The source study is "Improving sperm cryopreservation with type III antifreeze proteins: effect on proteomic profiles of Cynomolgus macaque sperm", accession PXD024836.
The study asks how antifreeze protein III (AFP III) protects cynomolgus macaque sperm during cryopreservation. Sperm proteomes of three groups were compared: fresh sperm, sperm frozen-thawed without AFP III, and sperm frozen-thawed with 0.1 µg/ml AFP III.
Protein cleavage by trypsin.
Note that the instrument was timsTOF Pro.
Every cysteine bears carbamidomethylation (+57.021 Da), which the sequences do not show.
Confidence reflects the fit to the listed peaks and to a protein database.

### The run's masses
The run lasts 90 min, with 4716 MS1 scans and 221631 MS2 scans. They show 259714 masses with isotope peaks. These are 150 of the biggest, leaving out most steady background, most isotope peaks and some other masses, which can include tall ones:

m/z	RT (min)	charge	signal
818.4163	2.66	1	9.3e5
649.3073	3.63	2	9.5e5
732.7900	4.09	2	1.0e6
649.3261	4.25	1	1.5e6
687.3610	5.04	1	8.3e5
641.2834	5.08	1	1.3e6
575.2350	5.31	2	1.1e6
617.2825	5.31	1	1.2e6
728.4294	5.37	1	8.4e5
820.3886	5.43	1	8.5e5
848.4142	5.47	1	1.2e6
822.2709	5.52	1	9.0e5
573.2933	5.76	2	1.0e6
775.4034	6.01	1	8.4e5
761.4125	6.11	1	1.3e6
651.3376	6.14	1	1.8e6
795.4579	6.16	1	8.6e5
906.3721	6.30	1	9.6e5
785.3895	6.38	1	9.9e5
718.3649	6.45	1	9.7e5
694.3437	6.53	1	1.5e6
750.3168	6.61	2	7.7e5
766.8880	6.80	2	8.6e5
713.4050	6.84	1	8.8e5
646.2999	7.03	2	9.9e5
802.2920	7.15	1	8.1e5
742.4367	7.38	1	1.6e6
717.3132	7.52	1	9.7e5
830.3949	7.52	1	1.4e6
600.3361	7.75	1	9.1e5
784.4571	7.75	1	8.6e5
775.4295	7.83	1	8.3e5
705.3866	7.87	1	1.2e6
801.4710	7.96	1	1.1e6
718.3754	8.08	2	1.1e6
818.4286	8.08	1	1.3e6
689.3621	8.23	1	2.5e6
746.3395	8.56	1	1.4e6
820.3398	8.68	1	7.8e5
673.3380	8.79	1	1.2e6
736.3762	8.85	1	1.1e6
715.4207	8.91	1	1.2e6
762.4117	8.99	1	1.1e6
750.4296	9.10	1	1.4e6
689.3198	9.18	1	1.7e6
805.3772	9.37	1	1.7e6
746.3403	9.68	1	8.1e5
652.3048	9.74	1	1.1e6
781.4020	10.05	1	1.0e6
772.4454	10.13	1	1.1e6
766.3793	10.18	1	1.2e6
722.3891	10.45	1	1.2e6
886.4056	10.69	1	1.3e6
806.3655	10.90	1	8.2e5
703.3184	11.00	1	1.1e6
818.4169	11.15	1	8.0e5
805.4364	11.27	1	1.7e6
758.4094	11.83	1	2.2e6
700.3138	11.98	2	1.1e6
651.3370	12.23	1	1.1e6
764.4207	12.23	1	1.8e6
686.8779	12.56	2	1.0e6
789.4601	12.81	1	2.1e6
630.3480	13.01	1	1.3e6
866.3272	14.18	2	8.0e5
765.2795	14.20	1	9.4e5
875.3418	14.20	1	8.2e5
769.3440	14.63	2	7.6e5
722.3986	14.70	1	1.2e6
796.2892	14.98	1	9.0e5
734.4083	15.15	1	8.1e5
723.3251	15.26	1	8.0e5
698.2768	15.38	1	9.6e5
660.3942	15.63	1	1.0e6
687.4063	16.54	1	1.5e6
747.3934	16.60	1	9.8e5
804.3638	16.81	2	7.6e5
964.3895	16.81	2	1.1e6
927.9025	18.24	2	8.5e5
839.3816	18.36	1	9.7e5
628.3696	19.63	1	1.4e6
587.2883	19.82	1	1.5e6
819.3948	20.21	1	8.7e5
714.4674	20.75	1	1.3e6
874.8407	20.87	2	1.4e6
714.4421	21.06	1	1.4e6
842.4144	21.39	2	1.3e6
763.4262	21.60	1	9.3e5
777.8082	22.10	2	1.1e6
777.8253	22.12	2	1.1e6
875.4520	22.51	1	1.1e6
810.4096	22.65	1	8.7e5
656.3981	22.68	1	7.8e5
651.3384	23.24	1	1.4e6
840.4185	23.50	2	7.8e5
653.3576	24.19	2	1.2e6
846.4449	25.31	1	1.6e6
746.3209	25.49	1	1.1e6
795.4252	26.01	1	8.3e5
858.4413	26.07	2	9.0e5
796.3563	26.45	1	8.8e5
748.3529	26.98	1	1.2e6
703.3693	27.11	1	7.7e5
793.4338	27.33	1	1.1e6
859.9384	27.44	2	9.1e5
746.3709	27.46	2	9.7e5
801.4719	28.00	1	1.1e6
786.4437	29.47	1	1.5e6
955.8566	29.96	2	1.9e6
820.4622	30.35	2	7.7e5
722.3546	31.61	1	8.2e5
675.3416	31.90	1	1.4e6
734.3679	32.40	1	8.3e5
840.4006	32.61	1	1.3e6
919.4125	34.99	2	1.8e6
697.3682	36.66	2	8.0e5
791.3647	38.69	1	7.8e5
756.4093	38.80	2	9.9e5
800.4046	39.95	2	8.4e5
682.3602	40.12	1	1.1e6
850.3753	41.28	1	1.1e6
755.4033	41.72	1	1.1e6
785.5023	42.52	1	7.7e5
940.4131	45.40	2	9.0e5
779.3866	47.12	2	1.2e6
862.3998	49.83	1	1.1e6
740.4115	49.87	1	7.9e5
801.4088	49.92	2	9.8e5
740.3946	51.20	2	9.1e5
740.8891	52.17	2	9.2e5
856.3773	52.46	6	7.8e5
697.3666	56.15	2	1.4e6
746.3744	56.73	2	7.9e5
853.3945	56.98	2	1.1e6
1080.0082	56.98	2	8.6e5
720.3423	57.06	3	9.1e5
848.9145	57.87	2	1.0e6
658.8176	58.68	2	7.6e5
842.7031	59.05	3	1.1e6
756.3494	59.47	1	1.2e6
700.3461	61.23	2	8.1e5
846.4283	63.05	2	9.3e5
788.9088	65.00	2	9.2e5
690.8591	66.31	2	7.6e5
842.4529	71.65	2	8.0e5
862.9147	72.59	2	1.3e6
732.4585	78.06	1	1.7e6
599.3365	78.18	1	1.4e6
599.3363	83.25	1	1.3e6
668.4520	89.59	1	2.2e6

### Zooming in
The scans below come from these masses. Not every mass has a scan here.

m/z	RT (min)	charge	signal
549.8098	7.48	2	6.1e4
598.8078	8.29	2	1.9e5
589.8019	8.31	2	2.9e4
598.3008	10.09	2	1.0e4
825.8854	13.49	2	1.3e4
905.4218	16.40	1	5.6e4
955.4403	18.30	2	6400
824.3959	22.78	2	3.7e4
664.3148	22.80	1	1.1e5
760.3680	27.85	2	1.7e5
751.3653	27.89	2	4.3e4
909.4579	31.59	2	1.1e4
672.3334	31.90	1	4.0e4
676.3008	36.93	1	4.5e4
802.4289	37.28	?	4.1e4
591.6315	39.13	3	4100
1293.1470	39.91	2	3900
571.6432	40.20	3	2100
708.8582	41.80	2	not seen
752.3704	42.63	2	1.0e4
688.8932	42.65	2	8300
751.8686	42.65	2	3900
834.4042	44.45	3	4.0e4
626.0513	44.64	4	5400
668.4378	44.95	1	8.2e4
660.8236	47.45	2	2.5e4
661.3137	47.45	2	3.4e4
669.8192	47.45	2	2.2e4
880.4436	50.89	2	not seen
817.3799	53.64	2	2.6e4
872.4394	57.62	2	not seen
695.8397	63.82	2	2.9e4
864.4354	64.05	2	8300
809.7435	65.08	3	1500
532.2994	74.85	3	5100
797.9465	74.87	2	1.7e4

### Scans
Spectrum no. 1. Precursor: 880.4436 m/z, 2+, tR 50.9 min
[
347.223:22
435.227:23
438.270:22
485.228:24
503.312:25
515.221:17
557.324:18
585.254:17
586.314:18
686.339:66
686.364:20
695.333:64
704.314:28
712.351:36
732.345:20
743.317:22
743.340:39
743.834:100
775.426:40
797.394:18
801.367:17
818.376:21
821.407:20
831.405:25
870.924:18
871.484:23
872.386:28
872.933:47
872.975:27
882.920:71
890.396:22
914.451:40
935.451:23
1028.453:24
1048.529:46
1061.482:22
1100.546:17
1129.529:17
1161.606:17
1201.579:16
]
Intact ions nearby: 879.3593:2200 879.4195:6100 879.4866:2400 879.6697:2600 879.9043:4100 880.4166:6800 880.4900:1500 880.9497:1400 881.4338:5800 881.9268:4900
Interpretation: ENLQNLLCGSGAGVISK, probability 90%
Annotation: 347.223 y3, 485.228 b4, 503.312 y5, 557.324 y6-NH3, 695.333 b6-NH3, 712.351 b6, 775.426 y9, 935.451 y10, 1048.529 y11, 1129.529 b10, 1161.606 y12

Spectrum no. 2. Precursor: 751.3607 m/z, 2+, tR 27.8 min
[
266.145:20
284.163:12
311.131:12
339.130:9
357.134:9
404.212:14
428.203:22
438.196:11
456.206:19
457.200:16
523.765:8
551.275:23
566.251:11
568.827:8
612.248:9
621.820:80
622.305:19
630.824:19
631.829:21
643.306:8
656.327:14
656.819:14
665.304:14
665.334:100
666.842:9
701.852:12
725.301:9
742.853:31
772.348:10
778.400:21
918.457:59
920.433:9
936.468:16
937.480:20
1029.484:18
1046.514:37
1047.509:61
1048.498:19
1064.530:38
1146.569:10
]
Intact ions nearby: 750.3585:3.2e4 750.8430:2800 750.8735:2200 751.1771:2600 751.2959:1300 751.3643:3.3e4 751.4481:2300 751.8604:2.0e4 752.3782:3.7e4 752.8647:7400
Interpretation: GDSPVQGT(-h2o)INFEQK, probability 80%; alternatively something unlisted, probability 20%
Annotation: 339.130 b4-H2O, 357.134 b4, 404.212 y3, 438.196 b5-H2O, 456.206 b5, 523.765 y9^2+, 551.275 y4, 566.251 b6-H2O, 621.820 y11^2+, 656.327 y12-H2O^2+, 656.819 y12-NH3^2+, 665.334 y5, 742.853 p-NH3^2+, 778.400 y6, 918.457 y8, 1029.484 y9-NH3, 1046.514 y9

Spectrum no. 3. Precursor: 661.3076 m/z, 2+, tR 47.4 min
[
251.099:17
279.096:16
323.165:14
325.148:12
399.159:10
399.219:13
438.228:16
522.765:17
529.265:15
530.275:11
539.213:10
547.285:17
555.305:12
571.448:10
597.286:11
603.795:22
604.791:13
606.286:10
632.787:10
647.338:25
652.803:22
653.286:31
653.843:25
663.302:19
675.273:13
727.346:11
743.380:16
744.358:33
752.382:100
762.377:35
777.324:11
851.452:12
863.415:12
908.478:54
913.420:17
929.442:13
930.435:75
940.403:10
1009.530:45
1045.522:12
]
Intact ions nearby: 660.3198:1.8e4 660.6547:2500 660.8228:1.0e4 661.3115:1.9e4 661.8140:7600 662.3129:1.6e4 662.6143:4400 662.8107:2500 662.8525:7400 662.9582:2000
Interpretation: DYIWNTLN(-nh3)SGR, probability 55%; alternatively DYIWN(-nh3)TLNSGR, probability 15%; alternatively something unlisted, probability 30%
Annotation for the first candidate: 251.099 a2, 279.096 b2, 399.159 y4-NH3, 529.265 y5, 603.795 y10^2+, 675.273 b5-NH3, 744.358 y7, 930.435 y8

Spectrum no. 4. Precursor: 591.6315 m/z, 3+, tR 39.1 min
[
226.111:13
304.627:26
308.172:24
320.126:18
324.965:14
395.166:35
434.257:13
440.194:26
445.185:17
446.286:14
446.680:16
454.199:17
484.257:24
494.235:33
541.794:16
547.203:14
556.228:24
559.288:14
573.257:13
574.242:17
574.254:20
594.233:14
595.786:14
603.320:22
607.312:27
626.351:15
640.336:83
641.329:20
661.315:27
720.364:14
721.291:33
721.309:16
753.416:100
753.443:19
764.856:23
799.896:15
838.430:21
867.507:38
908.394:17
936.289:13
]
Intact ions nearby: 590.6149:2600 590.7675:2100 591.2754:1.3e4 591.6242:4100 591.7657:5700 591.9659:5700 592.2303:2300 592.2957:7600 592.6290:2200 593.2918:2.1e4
Interpretation: DSNKEFWLLGHAEVK, probability 90%
Annotation: 395.166 internal GHAE, 445.185 b7-H2O^2+, 454.199 b7^2+, 556.228 b5-H2O, 574.242 b5, 595.786 b10^2+, 640.336 y6, 721.309 b6, 753.416 y7

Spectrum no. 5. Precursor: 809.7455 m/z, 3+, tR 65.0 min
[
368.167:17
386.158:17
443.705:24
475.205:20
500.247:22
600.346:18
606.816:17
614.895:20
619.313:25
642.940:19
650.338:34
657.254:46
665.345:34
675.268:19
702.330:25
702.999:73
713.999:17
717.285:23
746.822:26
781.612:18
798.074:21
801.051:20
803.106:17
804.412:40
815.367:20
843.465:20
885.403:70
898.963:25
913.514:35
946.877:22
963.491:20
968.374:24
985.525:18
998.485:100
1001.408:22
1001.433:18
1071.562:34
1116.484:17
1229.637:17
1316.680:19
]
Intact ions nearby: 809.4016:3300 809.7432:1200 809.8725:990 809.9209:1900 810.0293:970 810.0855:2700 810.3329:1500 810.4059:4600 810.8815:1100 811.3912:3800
Interpretation: FHDTSSPLLISGTSAAELPWAVK, probability 90%
Annotation: 600.346 y5, 606.816 y12-NH3^2+, 619.313 b12-H2O^2+, 650.338 y13-NH3^2+, 657.254 b6-H2O, 675.268 b6, 885.403 b8, 913.514 y8, 998.485 b9, 1071.562 y10, 1229.637 y12, 1316.680 y13

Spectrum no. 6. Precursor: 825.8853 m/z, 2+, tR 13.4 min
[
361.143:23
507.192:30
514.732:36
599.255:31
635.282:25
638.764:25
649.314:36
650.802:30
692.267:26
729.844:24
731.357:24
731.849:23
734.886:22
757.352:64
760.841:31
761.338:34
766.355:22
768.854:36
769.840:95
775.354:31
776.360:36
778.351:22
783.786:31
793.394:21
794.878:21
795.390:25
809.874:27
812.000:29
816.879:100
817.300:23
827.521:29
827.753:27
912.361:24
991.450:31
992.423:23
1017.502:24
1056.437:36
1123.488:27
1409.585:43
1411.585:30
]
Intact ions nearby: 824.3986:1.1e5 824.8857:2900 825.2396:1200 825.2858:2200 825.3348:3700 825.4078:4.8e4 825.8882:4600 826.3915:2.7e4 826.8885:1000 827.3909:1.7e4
Interpretation: LKGETMDLQHGSSFT, probability 80%; alternatively something unlisted, probability 20%
Annotation: 635.282 y6, 649.314 b12^2+, 757.352 b7-H2O, 760.841 y14-NH3^2+, 761.338 y14-NH3^2+ M+1, 766.355 b14^2+, 775.354 b7, 816.879 p-H2O^2+, 991.450 y9, 1409.585 y13

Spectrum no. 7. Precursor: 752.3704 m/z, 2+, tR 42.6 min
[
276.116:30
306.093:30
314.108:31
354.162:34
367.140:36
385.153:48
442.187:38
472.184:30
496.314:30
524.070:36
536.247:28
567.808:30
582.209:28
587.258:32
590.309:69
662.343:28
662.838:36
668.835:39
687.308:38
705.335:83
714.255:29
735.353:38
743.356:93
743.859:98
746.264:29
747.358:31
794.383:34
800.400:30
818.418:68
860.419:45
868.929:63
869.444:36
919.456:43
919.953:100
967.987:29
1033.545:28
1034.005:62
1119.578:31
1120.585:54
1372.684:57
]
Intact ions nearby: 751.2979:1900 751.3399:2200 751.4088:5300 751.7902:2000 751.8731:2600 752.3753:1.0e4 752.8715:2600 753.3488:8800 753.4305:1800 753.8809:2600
Interpretation: MQ(-nh3)AASTLIDGLSGEK, probability 35%; alternatively something unlisted, probability 65%
Annotation: 367.140 b4-H2O, 385.153 b4, 472.184 b5, 590.309 y6, 705.335 y7, 743.356 p-H2O^2+, 743.859 p-NH3^2+, 818.418 y8, 1119.578 y11, 1372.684 y14

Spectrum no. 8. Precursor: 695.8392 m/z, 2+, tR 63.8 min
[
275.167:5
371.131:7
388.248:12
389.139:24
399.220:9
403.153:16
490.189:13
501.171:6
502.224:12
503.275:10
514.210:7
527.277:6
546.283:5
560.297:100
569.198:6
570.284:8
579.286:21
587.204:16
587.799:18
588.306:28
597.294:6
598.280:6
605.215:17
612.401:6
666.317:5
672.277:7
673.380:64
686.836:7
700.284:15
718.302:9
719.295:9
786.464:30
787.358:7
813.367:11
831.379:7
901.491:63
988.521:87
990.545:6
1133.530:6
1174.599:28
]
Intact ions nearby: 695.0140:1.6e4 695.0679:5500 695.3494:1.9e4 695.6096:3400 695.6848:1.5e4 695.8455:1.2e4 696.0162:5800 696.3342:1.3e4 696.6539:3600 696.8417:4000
Interpretation: SEWSDLLGDLQK, probability 99%
Annotation: 275.167 y2, 371.131 internal WSD-H2O, 388.248 y3, 389.139 internal WSD, 399.220 internal DLLG, 403.153 b3, 490.189 b4, 502.224 internal WSDL, 503.275 y4, 560.297 y5, 579.286 y10-NH3^2+, 587.204 b5-H2O, 587.799 y10^2+, 605.215 b5, 673.380 y6, 686.836 p-H2O^2+, 700.284 b6-H2O, 718.302 b6, 786.464 y7, 813.367 b7-H2O, 831.379 b7, 901.491 y8, 988.521 y9, 1174.599 y10

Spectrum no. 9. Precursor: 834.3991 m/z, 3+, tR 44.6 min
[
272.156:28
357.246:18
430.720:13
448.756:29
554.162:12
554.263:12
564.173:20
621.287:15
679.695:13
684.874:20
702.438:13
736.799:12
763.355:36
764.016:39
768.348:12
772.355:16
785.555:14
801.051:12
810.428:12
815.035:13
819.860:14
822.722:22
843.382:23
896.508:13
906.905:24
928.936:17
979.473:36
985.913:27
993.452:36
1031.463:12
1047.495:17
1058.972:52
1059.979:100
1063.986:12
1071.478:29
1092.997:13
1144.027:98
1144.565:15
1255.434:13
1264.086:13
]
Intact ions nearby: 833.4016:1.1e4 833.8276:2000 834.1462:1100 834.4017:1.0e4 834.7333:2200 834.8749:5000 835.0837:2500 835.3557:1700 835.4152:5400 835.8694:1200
Interpretation: TLGLCTEDEDLKDDGHIITLDK, probability 90%
Annotation: 272.156 b3, 448.756 y8^2+, 702.438 y6, 896.508 y8, 1058.972 y18^2+, 1063.986 b19^2+, 1144.027 y20^2+

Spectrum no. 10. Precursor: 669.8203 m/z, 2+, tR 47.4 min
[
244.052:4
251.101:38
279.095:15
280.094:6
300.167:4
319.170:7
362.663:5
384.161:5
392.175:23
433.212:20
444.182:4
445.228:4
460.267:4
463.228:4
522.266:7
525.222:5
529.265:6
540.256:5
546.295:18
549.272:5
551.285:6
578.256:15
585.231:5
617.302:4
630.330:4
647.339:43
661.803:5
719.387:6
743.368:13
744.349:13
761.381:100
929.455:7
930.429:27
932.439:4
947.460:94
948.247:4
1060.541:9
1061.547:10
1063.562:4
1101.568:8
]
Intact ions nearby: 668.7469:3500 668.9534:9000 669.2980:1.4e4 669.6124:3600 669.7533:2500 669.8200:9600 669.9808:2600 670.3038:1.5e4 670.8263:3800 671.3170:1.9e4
Interpretation: DYIWNTLNSGR, probability 99%
Annotation: 251.101 a2, 279.095 b2, 300.167 internal IW, 319.170 y3, 392.175 b3, 433.212 y4, 463.228 internal YIW, 522.266 y9-NH3^2+, 529.265 y5-NH3, 546.295 y5, 578.256 b4, 647.339 y6, 743.368 y7-H2O, 744.349 y7-NH3, 761.381 y7, 929.455 y8-H2O, 930.429 y8-NH3, 947.460 y8, 1060.541 y9, 1061.547 y9 M+1

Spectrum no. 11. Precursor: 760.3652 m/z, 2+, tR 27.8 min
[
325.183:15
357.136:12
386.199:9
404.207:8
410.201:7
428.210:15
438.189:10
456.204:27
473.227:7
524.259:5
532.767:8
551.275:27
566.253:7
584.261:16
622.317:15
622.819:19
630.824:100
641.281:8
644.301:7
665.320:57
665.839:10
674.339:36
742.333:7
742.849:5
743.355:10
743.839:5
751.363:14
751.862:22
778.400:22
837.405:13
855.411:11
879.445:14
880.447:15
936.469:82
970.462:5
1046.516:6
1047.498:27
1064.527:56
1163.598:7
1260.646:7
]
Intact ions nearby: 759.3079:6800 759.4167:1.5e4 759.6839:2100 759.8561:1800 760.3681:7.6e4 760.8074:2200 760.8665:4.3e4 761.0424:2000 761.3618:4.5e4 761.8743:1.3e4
Interpretation: GDSPVQGTINFEQK, probability 99%
Annotation: 325.183 internal PVQ, 357.136 b4, 386.199 y3-H2O, 404.207 y3, 428.210 a5, 438.189 b5-H2O, 456.204 b5, 524.259 y9-NH3^2+, 532.767 y9^2+, 551.275 y4, 566.253 b6-H2O, 584.261 b6, 622.317 y11-NH3^2+, 622.819 y11-NH3^2+ M+1, 630.824 y11^2+, 641.281 b7, 665.320 y5, 674.339 y12^2+, 742.333 b8, 751.363 p-H2O^2+, 751.862 p-H2O^2+ M+1, 778.400 y6, 837.405 b9-H2O, 855.411 b9, 879.445 y7, 936.469 y8, 1046.516 y9-H2O, 1047.498 y9-NH3, 1064.527 y9, 1163.598 y10, 1260.646 y11

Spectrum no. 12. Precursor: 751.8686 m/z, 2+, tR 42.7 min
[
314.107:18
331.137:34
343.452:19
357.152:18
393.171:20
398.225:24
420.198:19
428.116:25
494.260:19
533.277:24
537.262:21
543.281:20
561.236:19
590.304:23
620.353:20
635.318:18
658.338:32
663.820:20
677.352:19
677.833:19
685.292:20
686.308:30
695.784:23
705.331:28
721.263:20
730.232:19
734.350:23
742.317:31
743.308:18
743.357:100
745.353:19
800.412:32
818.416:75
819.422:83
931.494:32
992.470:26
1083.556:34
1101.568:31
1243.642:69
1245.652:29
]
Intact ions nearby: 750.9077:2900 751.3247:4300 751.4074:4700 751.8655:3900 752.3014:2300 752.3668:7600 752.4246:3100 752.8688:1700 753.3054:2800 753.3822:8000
Interpretation: MQAAST(-h2o)LIDGLSGEK, probability 50%; alternatively MQAAS(-h2o)TLIDGLSGEK, probability 35%
Annotation for the first candidate: 314.107 b3-NH3, 331.137 b3, 420.198 y4, 533.277 y5, 590.304 y6, 677.352 y14-H2O^2+, 677.833 y14-NH3^2+, 705.331 y7, 743.357 p-NH3^2+, 800.412 y8-H2O, 818.416 y8, 931.494 y9, 1083.556 b11, 1101.568 y11, 1243.642 y13

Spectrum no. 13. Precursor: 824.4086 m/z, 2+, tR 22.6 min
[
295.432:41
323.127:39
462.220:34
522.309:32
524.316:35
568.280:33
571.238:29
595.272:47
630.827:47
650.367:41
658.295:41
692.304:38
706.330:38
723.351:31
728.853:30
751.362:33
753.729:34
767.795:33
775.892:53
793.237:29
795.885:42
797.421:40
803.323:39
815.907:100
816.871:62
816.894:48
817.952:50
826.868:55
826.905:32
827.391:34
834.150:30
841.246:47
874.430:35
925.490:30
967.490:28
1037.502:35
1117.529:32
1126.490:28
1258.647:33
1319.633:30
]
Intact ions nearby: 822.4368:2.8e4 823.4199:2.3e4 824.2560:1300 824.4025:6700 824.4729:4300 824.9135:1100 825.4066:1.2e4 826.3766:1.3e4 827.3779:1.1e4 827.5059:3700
Interpretation: PSSVSHQQFQPLHR, probability 70%; alternatively something unlisted, probability 30%
Annotation: 522.309 y4, 595.272 b6, 650.367 y5, 723.351 b7, 728.853 b13-NH3^2+, 775.892 y13^2+, 797.421 y6, 815.907 p-NH3^2+, 925.490 y7, 1319.633 b12-NH3

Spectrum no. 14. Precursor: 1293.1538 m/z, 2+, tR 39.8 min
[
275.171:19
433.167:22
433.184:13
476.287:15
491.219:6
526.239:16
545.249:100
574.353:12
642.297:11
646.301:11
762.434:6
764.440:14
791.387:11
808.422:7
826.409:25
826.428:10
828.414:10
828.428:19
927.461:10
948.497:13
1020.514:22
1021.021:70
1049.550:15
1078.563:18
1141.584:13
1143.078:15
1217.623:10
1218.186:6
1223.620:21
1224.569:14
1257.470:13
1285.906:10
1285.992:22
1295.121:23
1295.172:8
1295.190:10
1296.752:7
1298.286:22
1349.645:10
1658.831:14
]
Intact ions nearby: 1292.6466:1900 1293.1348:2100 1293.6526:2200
Interpretation: DSTQIPAITPQ(deam)SQPATADSTVTVQK, probability 35%; alternatively DSTQIPAITPQSQ(deam)PATADSTVTVQK, probability 30%; alternatively DSTQIPAITPQSQPATADSTVTVQK selected as M+1, probability 20%
Annotation for the first candidate: 275.171 y2, 545.249 b5, 574.353 y5, 642.297 b6, 762.434 y7, 808.422 b8-H2O, 826.428 b8, 927.461 b9, 948.497 y9, 1021.021 y20^2+, 1049.550 y10, 1141.584 y22^2+, 1217.623 y12, 1658.831 y16

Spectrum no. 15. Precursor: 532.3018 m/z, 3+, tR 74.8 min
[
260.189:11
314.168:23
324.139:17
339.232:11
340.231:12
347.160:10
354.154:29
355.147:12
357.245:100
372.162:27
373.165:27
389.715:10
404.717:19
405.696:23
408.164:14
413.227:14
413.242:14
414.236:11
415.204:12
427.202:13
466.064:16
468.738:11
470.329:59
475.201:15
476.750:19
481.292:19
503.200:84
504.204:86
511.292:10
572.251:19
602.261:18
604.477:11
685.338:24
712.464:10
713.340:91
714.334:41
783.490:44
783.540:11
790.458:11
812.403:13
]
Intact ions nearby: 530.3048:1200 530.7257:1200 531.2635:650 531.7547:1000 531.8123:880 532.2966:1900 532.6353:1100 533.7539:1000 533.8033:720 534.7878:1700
Interpretation: NELELNEVALLPLK, probability 55%; alternatively something unlisted, probability 45%
Annotation: 357.245 y3, 413.242 internal EVAL, 470.329 y4, 713.340 b6

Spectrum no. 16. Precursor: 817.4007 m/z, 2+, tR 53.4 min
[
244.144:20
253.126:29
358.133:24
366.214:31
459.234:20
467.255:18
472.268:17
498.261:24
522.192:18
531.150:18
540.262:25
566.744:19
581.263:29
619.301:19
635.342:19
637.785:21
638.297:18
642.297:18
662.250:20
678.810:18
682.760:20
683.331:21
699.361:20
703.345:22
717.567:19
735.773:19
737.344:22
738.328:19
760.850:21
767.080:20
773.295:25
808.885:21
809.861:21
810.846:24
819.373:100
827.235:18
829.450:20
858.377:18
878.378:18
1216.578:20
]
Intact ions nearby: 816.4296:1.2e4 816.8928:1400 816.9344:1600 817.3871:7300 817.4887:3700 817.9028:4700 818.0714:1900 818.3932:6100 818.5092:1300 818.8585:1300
Interpretation: SHLNEGVFPWTLPH, probability 70%; alternatively something unlisted, probability 30%
Annotation: 253.126 y2, 366.214 y3, 467.255 y4, 498.261 internal PWTL, 581.263 b5, 638.297 b6, 737.344 b7, 808.885 p-NH3^2+

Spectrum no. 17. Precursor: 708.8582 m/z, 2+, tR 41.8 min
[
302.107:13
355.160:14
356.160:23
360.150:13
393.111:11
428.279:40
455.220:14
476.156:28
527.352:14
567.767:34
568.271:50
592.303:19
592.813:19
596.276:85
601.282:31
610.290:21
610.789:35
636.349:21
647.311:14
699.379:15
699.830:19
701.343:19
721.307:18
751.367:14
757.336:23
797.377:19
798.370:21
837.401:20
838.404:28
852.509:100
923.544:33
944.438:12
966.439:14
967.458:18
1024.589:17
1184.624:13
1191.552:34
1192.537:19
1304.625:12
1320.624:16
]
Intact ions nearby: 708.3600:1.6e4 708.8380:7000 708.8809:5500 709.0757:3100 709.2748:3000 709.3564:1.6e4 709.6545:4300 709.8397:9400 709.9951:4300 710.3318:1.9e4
Interpretation: TMCTAPLDVPLAK, probability 99%
Annotation: 428.279 y4, 476.156 b4-H2O, 527.352 y5, 592.813 y11^2+, 852.509 y8, 923.544 y9, 1024.589 y10, 1184.624 y11
Probable second peptide in the scan: ILGPAESDEFLAR, charge 2, m/z 709.36; its peaks: 837.401 y7, 966.439 y8, 1191.552 y11, 1304.625 y12

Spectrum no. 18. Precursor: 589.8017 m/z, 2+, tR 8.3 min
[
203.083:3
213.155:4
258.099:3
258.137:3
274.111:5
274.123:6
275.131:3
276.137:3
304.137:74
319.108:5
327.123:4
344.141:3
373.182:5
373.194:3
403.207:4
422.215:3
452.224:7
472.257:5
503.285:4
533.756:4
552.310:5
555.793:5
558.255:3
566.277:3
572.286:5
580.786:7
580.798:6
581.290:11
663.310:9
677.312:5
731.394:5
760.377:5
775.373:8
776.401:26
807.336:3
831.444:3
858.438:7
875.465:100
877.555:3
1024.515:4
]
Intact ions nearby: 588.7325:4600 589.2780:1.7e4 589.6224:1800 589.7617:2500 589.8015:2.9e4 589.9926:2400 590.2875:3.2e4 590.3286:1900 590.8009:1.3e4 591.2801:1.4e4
Interpretation: S(-h2o)PHVLCVTQR, probability 40%; alternatively something unlisted, probability 60%
Annotation: 276.137 a3, 304.137 b3, 403.207 b4, 503.285 y4, 580.798 p-H2O^2+, 581.290 p-NH3^2+, 663.310 y5, 775.373 b7, 776.401 y6, 858.438 y7-NH3, 875.465 y7

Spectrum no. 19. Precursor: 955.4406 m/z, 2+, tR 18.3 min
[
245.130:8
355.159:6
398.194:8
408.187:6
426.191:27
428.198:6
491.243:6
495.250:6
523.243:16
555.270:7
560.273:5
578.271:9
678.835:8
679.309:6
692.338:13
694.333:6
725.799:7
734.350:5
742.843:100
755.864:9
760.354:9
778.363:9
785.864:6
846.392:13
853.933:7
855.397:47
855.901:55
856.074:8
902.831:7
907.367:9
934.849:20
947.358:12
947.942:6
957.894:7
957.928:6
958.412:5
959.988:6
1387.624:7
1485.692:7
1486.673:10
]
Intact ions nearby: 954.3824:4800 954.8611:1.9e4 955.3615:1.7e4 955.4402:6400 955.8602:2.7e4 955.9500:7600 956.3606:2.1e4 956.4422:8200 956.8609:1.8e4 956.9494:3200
Interpretation: EAPGAPPGTPASAAEDTASGR, probability 90%
Annotation: 355.159 b4, 408.187 b5-H2O, 426.191 b5, 491.243 y5, 495.250 a6, 523.243 b6, 742.843 y16^2+, 760.354 b9-H2O, 778.363 b9, 846.392 y19-H2O^2+, 855.397 y19^2+, 855.901 y19^2+ M+1, 1387.624 y15

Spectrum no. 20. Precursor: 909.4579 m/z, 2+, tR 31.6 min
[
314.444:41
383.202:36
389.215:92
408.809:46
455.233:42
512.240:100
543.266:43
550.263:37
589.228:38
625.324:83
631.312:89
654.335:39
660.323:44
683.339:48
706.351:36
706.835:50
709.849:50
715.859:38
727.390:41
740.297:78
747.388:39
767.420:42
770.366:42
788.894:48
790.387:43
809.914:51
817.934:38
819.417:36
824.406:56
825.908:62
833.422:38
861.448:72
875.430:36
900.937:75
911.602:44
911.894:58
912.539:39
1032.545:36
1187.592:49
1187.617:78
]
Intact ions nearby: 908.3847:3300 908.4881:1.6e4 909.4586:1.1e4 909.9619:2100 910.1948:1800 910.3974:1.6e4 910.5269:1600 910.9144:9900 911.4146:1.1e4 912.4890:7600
Interpretation: AVAFQNPQTHVIENLH, probability 99%
Annotation: 383.202 y3, 389.215 b4, 512.240 y4, 625.324 y5, 631.312 b6, 706.351 y12-H2O^2+, 706.835 y12-NH3^2+, 709.849 b13-NH3^2+, 788.894 y13^2+, 824.406 y14^2+, 861.448 y7, 900.937 p-NH3^2+, 1187.617 y10

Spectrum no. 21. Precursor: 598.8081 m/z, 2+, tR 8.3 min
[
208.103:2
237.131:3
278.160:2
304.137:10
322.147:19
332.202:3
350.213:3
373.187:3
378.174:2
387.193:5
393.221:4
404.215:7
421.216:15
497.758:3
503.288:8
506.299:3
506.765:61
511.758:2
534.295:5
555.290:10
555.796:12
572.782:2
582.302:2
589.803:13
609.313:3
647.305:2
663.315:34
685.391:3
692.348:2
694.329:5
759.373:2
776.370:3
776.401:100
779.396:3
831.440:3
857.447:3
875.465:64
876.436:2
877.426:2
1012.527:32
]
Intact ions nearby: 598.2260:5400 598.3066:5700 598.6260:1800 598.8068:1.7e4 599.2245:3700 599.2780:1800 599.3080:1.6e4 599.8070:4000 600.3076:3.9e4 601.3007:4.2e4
Interpretation: SPHVLCVTQR, probability 99%
Annotation: 237.131 internal HV, 304.137 b3-H2O, 322.147 b3, 350.213 internal HVL, 373.187 internal VLC, 387.193 y3-NH3, 393.221 a4, 404.215 y3, 421.216 b4, 497.758 y8-H2O^2+, 503.288 y4, 506.299 a5, 506.765 y8^2+, 511.758 b9^2+, 534.295 b5, 555.290 y9^2+, 555.796 y9^2+ M+1, 589.803 p-H2O^2+, 663.315 y5, 694.329 b6, 759.373 y6-NH3, 776.401 y6, 857.447 y7-H2O, 875.465 y7, 876.436 b8-H2O, 1012.527 y8

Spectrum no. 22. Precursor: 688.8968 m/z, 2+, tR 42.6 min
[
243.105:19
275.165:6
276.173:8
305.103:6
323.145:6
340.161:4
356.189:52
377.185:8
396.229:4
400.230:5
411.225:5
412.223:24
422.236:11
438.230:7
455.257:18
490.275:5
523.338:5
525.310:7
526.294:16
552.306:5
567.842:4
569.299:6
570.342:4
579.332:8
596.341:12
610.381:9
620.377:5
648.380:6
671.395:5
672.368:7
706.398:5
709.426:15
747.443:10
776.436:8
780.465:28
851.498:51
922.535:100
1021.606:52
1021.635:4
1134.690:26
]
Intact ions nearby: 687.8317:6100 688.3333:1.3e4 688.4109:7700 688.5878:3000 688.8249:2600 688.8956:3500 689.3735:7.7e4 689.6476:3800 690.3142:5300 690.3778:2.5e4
Interpretation: NQLVAAALALHQK, probability 99%
Annotation: 243.105 b2, 275.165 y2, 356.189 b3, 412.223 y3, 438.230 b4-NH3, 455.257 b4, 525.310 y4, 526.294 b5, 567.842 y11^2+, 596.341 y5, 709.426 y6, 780.465 y7, 851.498 y8, 922.535 y9, 1021.606 y10, 1134.690 y11

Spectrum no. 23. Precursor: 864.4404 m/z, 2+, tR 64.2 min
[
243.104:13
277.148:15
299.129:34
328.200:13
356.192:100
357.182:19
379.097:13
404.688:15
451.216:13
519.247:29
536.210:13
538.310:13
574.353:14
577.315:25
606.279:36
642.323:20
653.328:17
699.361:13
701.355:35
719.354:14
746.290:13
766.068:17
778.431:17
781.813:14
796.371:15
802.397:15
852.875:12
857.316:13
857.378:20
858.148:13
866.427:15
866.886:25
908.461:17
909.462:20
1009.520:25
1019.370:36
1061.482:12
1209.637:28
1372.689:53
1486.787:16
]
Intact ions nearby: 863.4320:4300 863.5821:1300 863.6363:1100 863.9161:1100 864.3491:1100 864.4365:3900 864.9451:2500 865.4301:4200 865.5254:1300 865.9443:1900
Interpretation: NQLYSITMSLTEISK, probability 90%
Annotation: 243.104 b2, 328.200 a3, 356.192 b3, 519.247 b4, 577.315 y5, 606.279 b5, 701.355 b6-H2O, 719.354 b6, 802.397 b7-H2O, 908.461 y8, 909.462 y8 M+1, 1009.520 y9, 1209.637 y11, 1372.689 y12

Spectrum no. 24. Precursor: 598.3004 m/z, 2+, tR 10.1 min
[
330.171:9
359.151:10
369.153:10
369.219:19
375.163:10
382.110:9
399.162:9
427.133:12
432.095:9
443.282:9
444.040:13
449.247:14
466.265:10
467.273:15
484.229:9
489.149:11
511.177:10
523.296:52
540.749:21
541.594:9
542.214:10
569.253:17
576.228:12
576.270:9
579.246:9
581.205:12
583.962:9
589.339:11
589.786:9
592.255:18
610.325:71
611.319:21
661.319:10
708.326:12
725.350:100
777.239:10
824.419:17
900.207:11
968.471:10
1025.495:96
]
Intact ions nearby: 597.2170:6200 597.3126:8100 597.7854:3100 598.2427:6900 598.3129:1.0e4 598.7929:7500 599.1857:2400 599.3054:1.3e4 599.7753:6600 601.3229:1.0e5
Interpretation: GIGGSVDSGPPPR, probability 99%
Annotation: 359.151 internal GSVD, 369.219 y3, 449.247 y4-NH3, 523.296 y5, 589.786 p-NH3^2+, 610.325 y6, 708.326 y7-NH3, 725.350 y7, 824.419 y8, 968.471 y10, 1025.495 y11

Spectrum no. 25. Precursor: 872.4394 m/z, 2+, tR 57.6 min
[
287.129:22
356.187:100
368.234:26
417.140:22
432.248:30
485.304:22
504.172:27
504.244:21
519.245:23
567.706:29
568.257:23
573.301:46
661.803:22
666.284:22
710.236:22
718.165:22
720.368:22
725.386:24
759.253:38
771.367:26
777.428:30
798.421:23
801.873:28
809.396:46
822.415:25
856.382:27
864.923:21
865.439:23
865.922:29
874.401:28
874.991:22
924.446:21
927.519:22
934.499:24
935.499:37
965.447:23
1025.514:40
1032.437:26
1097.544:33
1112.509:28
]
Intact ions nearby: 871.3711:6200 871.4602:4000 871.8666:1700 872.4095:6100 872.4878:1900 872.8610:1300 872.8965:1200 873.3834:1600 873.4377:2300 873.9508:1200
Interpretation: NQLYSITM(ox)SLTEISK, probability 60%; alternatively something unlisted, probability 40%
Annotation: 356.187 b3, 777.428 y7, 1025.514 y9

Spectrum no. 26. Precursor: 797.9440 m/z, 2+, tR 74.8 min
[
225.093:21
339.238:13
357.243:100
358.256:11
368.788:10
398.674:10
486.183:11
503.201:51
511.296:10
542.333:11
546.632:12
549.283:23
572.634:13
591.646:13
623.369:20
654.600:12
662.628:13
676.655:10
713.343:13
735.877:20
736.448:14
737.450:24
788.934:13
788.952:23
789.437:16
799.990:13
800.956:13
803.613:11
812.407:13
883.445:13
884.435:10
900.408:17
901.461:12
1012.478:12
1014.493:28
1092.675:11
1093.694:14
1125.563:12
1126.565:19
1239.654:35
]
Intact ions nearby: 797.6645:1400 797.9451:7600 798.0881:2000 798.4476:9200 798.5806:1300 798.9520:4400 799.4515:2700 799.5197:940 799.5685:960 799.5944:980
Interpretation: NELELNEVALLPLK, probability 90%
Annotation: 339.238 y3-H2O, 357.243 y3, 713.343 b6, 788.952 p-H2O^2+, 789.437 p-NH3^2+, 1012.478 b9, 1092.675 y10-NH3, 1125.563 b10

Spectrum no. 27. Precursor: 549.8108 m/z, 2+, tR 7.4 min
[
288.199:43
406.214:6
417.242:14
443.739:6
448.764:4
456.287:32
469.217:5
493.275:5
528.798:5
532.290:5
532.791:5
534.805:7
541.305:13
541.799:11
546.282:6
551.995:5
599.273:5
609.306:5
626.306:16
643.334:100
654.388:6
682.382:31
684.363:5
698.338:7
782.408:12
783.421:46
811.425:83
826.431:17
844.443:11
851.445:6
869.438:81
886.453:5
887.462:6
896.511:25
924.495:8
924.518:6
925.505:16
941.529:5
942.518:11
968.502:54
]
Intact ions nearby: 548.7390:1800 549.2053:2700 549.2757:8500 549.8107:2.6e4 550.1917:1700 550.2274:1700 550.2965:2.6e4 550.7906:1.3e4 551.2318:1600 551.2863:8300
Interpretation: IVSRPEELR, probability 98%
Annotation: 288.199 y2, 406.214 b7^2+, 417.242 y3, 443.739 y7^2+, 456.287 b4, 493.275 y8^2+, 541.305 p-NH3^2+, 546.282 y4, 626.306 y5-NH3, 643.334 y5, 654.388 a6, 682.382 b6, 782.408 y6-NH3, 811.425 b7, 869.438 y7-NH3, 886.453 y7, 896.511 a8, 924.518 b8, 968.502 y8-NH3

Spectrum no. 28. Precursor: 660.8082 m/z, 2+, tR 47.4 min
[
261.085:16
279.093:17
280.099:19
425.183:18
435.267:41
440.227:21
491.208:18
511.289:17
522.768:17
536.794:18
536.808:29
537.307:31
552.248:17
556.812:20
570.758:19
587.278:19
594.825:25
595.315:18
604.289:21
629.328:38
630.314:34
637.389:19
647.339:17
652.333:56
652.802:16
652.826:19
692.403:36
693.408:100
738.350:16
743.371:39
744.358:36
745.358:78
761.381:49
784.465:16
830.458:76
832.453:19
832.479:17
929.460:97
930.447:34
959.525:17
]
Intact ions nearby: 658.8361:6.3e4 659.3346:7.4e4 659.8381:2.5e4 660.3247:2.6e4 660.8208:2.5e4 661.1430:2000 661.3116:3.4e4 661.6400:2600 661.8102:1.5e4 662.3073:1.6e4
Interpretation: unassigned

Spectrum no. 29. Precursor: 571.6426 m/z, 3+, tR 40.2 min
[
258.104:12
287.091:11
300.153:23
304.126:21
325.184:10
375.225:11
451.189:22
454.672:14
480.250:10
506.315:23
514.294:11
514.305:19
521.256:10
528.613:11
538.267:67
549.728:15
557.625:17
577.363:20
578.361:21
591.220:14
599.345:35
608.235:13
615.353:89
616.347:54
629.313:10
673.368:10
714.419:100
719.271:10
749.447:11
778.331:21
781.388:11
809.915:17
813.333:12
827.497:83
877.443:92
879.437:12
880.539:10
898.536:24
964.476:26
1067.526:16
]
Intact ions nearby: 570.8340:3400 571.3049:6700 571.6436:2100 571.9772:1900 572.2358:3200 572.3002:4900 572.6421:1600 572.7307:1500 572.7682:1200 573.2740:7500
Interpretation: PILPGVATSPELPEHR, probability 80%; alternatively something unlisted, probability 20%
Annotation: 325.184 internal PGVA, 538.267 y4, 577.363 b6, 749.447 b8, 877.443 y7, 964.476 y8

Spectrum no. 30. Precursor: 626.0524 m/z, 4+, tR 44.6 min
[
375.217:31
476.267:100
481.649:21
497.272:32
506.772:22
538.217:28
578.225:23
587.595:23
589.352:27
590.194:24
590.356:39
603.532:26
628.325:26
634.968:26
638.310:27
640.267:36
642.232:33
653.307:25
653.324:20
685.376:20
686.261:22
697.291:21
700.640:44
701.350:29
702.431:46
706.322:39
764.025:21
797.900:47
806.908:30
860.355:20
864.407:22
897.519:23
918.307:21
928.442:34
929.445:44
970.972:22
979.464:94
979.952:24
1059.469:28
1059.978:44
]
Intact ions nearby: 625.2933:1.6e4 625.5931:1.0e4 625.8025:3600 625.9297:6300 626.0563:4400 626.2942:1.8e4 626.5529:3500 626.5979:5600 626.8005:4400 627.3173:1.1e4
Interpretation: TLGLCTEDEDLKDDGHIITLDK, probability 90%
Annotation: 375.217 y3, 476.267 y4, 497.272 y9-H2O^2+, 589.352 y5, 702.431 y6, 706.322 y18^3+, 797.900 y14-NH3^2+, 928.442 y16^2+

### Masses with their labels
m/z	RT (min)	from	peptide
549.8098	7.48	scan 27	IVSRPEELR
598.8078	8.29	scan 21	SPHVLCVTQR
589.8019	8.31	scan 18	S(-h2o)PHVLCVTQR (only a guess)
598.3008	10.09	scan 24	GIGGSVDSGPPPR
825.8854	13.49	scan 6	LKGETMDLQHGSSFT (uncertain)
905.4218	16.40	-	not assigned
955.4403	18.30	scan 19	EAPGAPPGTPASAAEDTASGR
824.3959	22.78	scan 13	PSSVSHQQFQPLHR (uncertain)
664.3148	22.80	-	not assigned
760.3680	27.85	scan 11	GDSPVQGTINFEQK
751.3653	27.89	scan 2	GDSPVQGT(-h2o)INFEQK (uncertain)
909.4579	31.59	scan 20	AVAFQNPQTHVIENLH
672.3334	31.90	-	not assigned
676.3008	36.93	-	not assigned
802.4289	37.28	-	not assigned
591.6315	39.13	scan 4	DSNKEFWLLGHAEVK
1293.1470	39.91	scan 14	DSTQIPAITPQ(deam)SQPATADSTVTVQK (uncertain)
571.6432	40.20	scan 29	PILPGVATSPELPEHR (uncertain)
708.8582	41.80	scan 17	TMCTAPLDVPLAK
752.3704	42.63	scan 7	MQ(-nh3)AASTLIDGLSGEK (only a guess)
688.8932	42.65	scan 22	NQLVAAALALHQK
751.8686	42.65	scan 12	MQAAST(-h2o)LIDGLSGEK (site uncertain)
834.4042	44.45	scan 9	TLGLCTEDEDLKDDGHIITLDK
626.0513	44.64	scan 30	TLGLCTEDEDLKDDGHIITLDK
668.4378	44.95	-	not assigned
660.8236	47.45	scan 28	not assigned
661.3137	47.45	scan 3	DYIWNTLN(-nh3)SGR (uncertain)
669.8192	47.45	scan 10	DYIWNTLNSGR
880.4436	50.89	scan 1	ENLQNLLCGSGAGVISK
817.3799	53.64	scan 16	SHLNEGVFPWTLPH (uncertain)
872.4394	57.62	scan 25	NQLYSITM(ox)SLTEISK (uncertain)
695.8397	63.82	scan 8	SEWSDLLGDLQK
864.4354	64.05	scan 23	NQLYSITMSLTEISK
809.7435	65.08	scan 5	FHDTSSPLLISGTSAAELPWAVK
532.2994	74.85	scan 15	NELELNEVALLPLK (uncertain)
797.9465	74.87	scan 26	NELELNEVALLPLK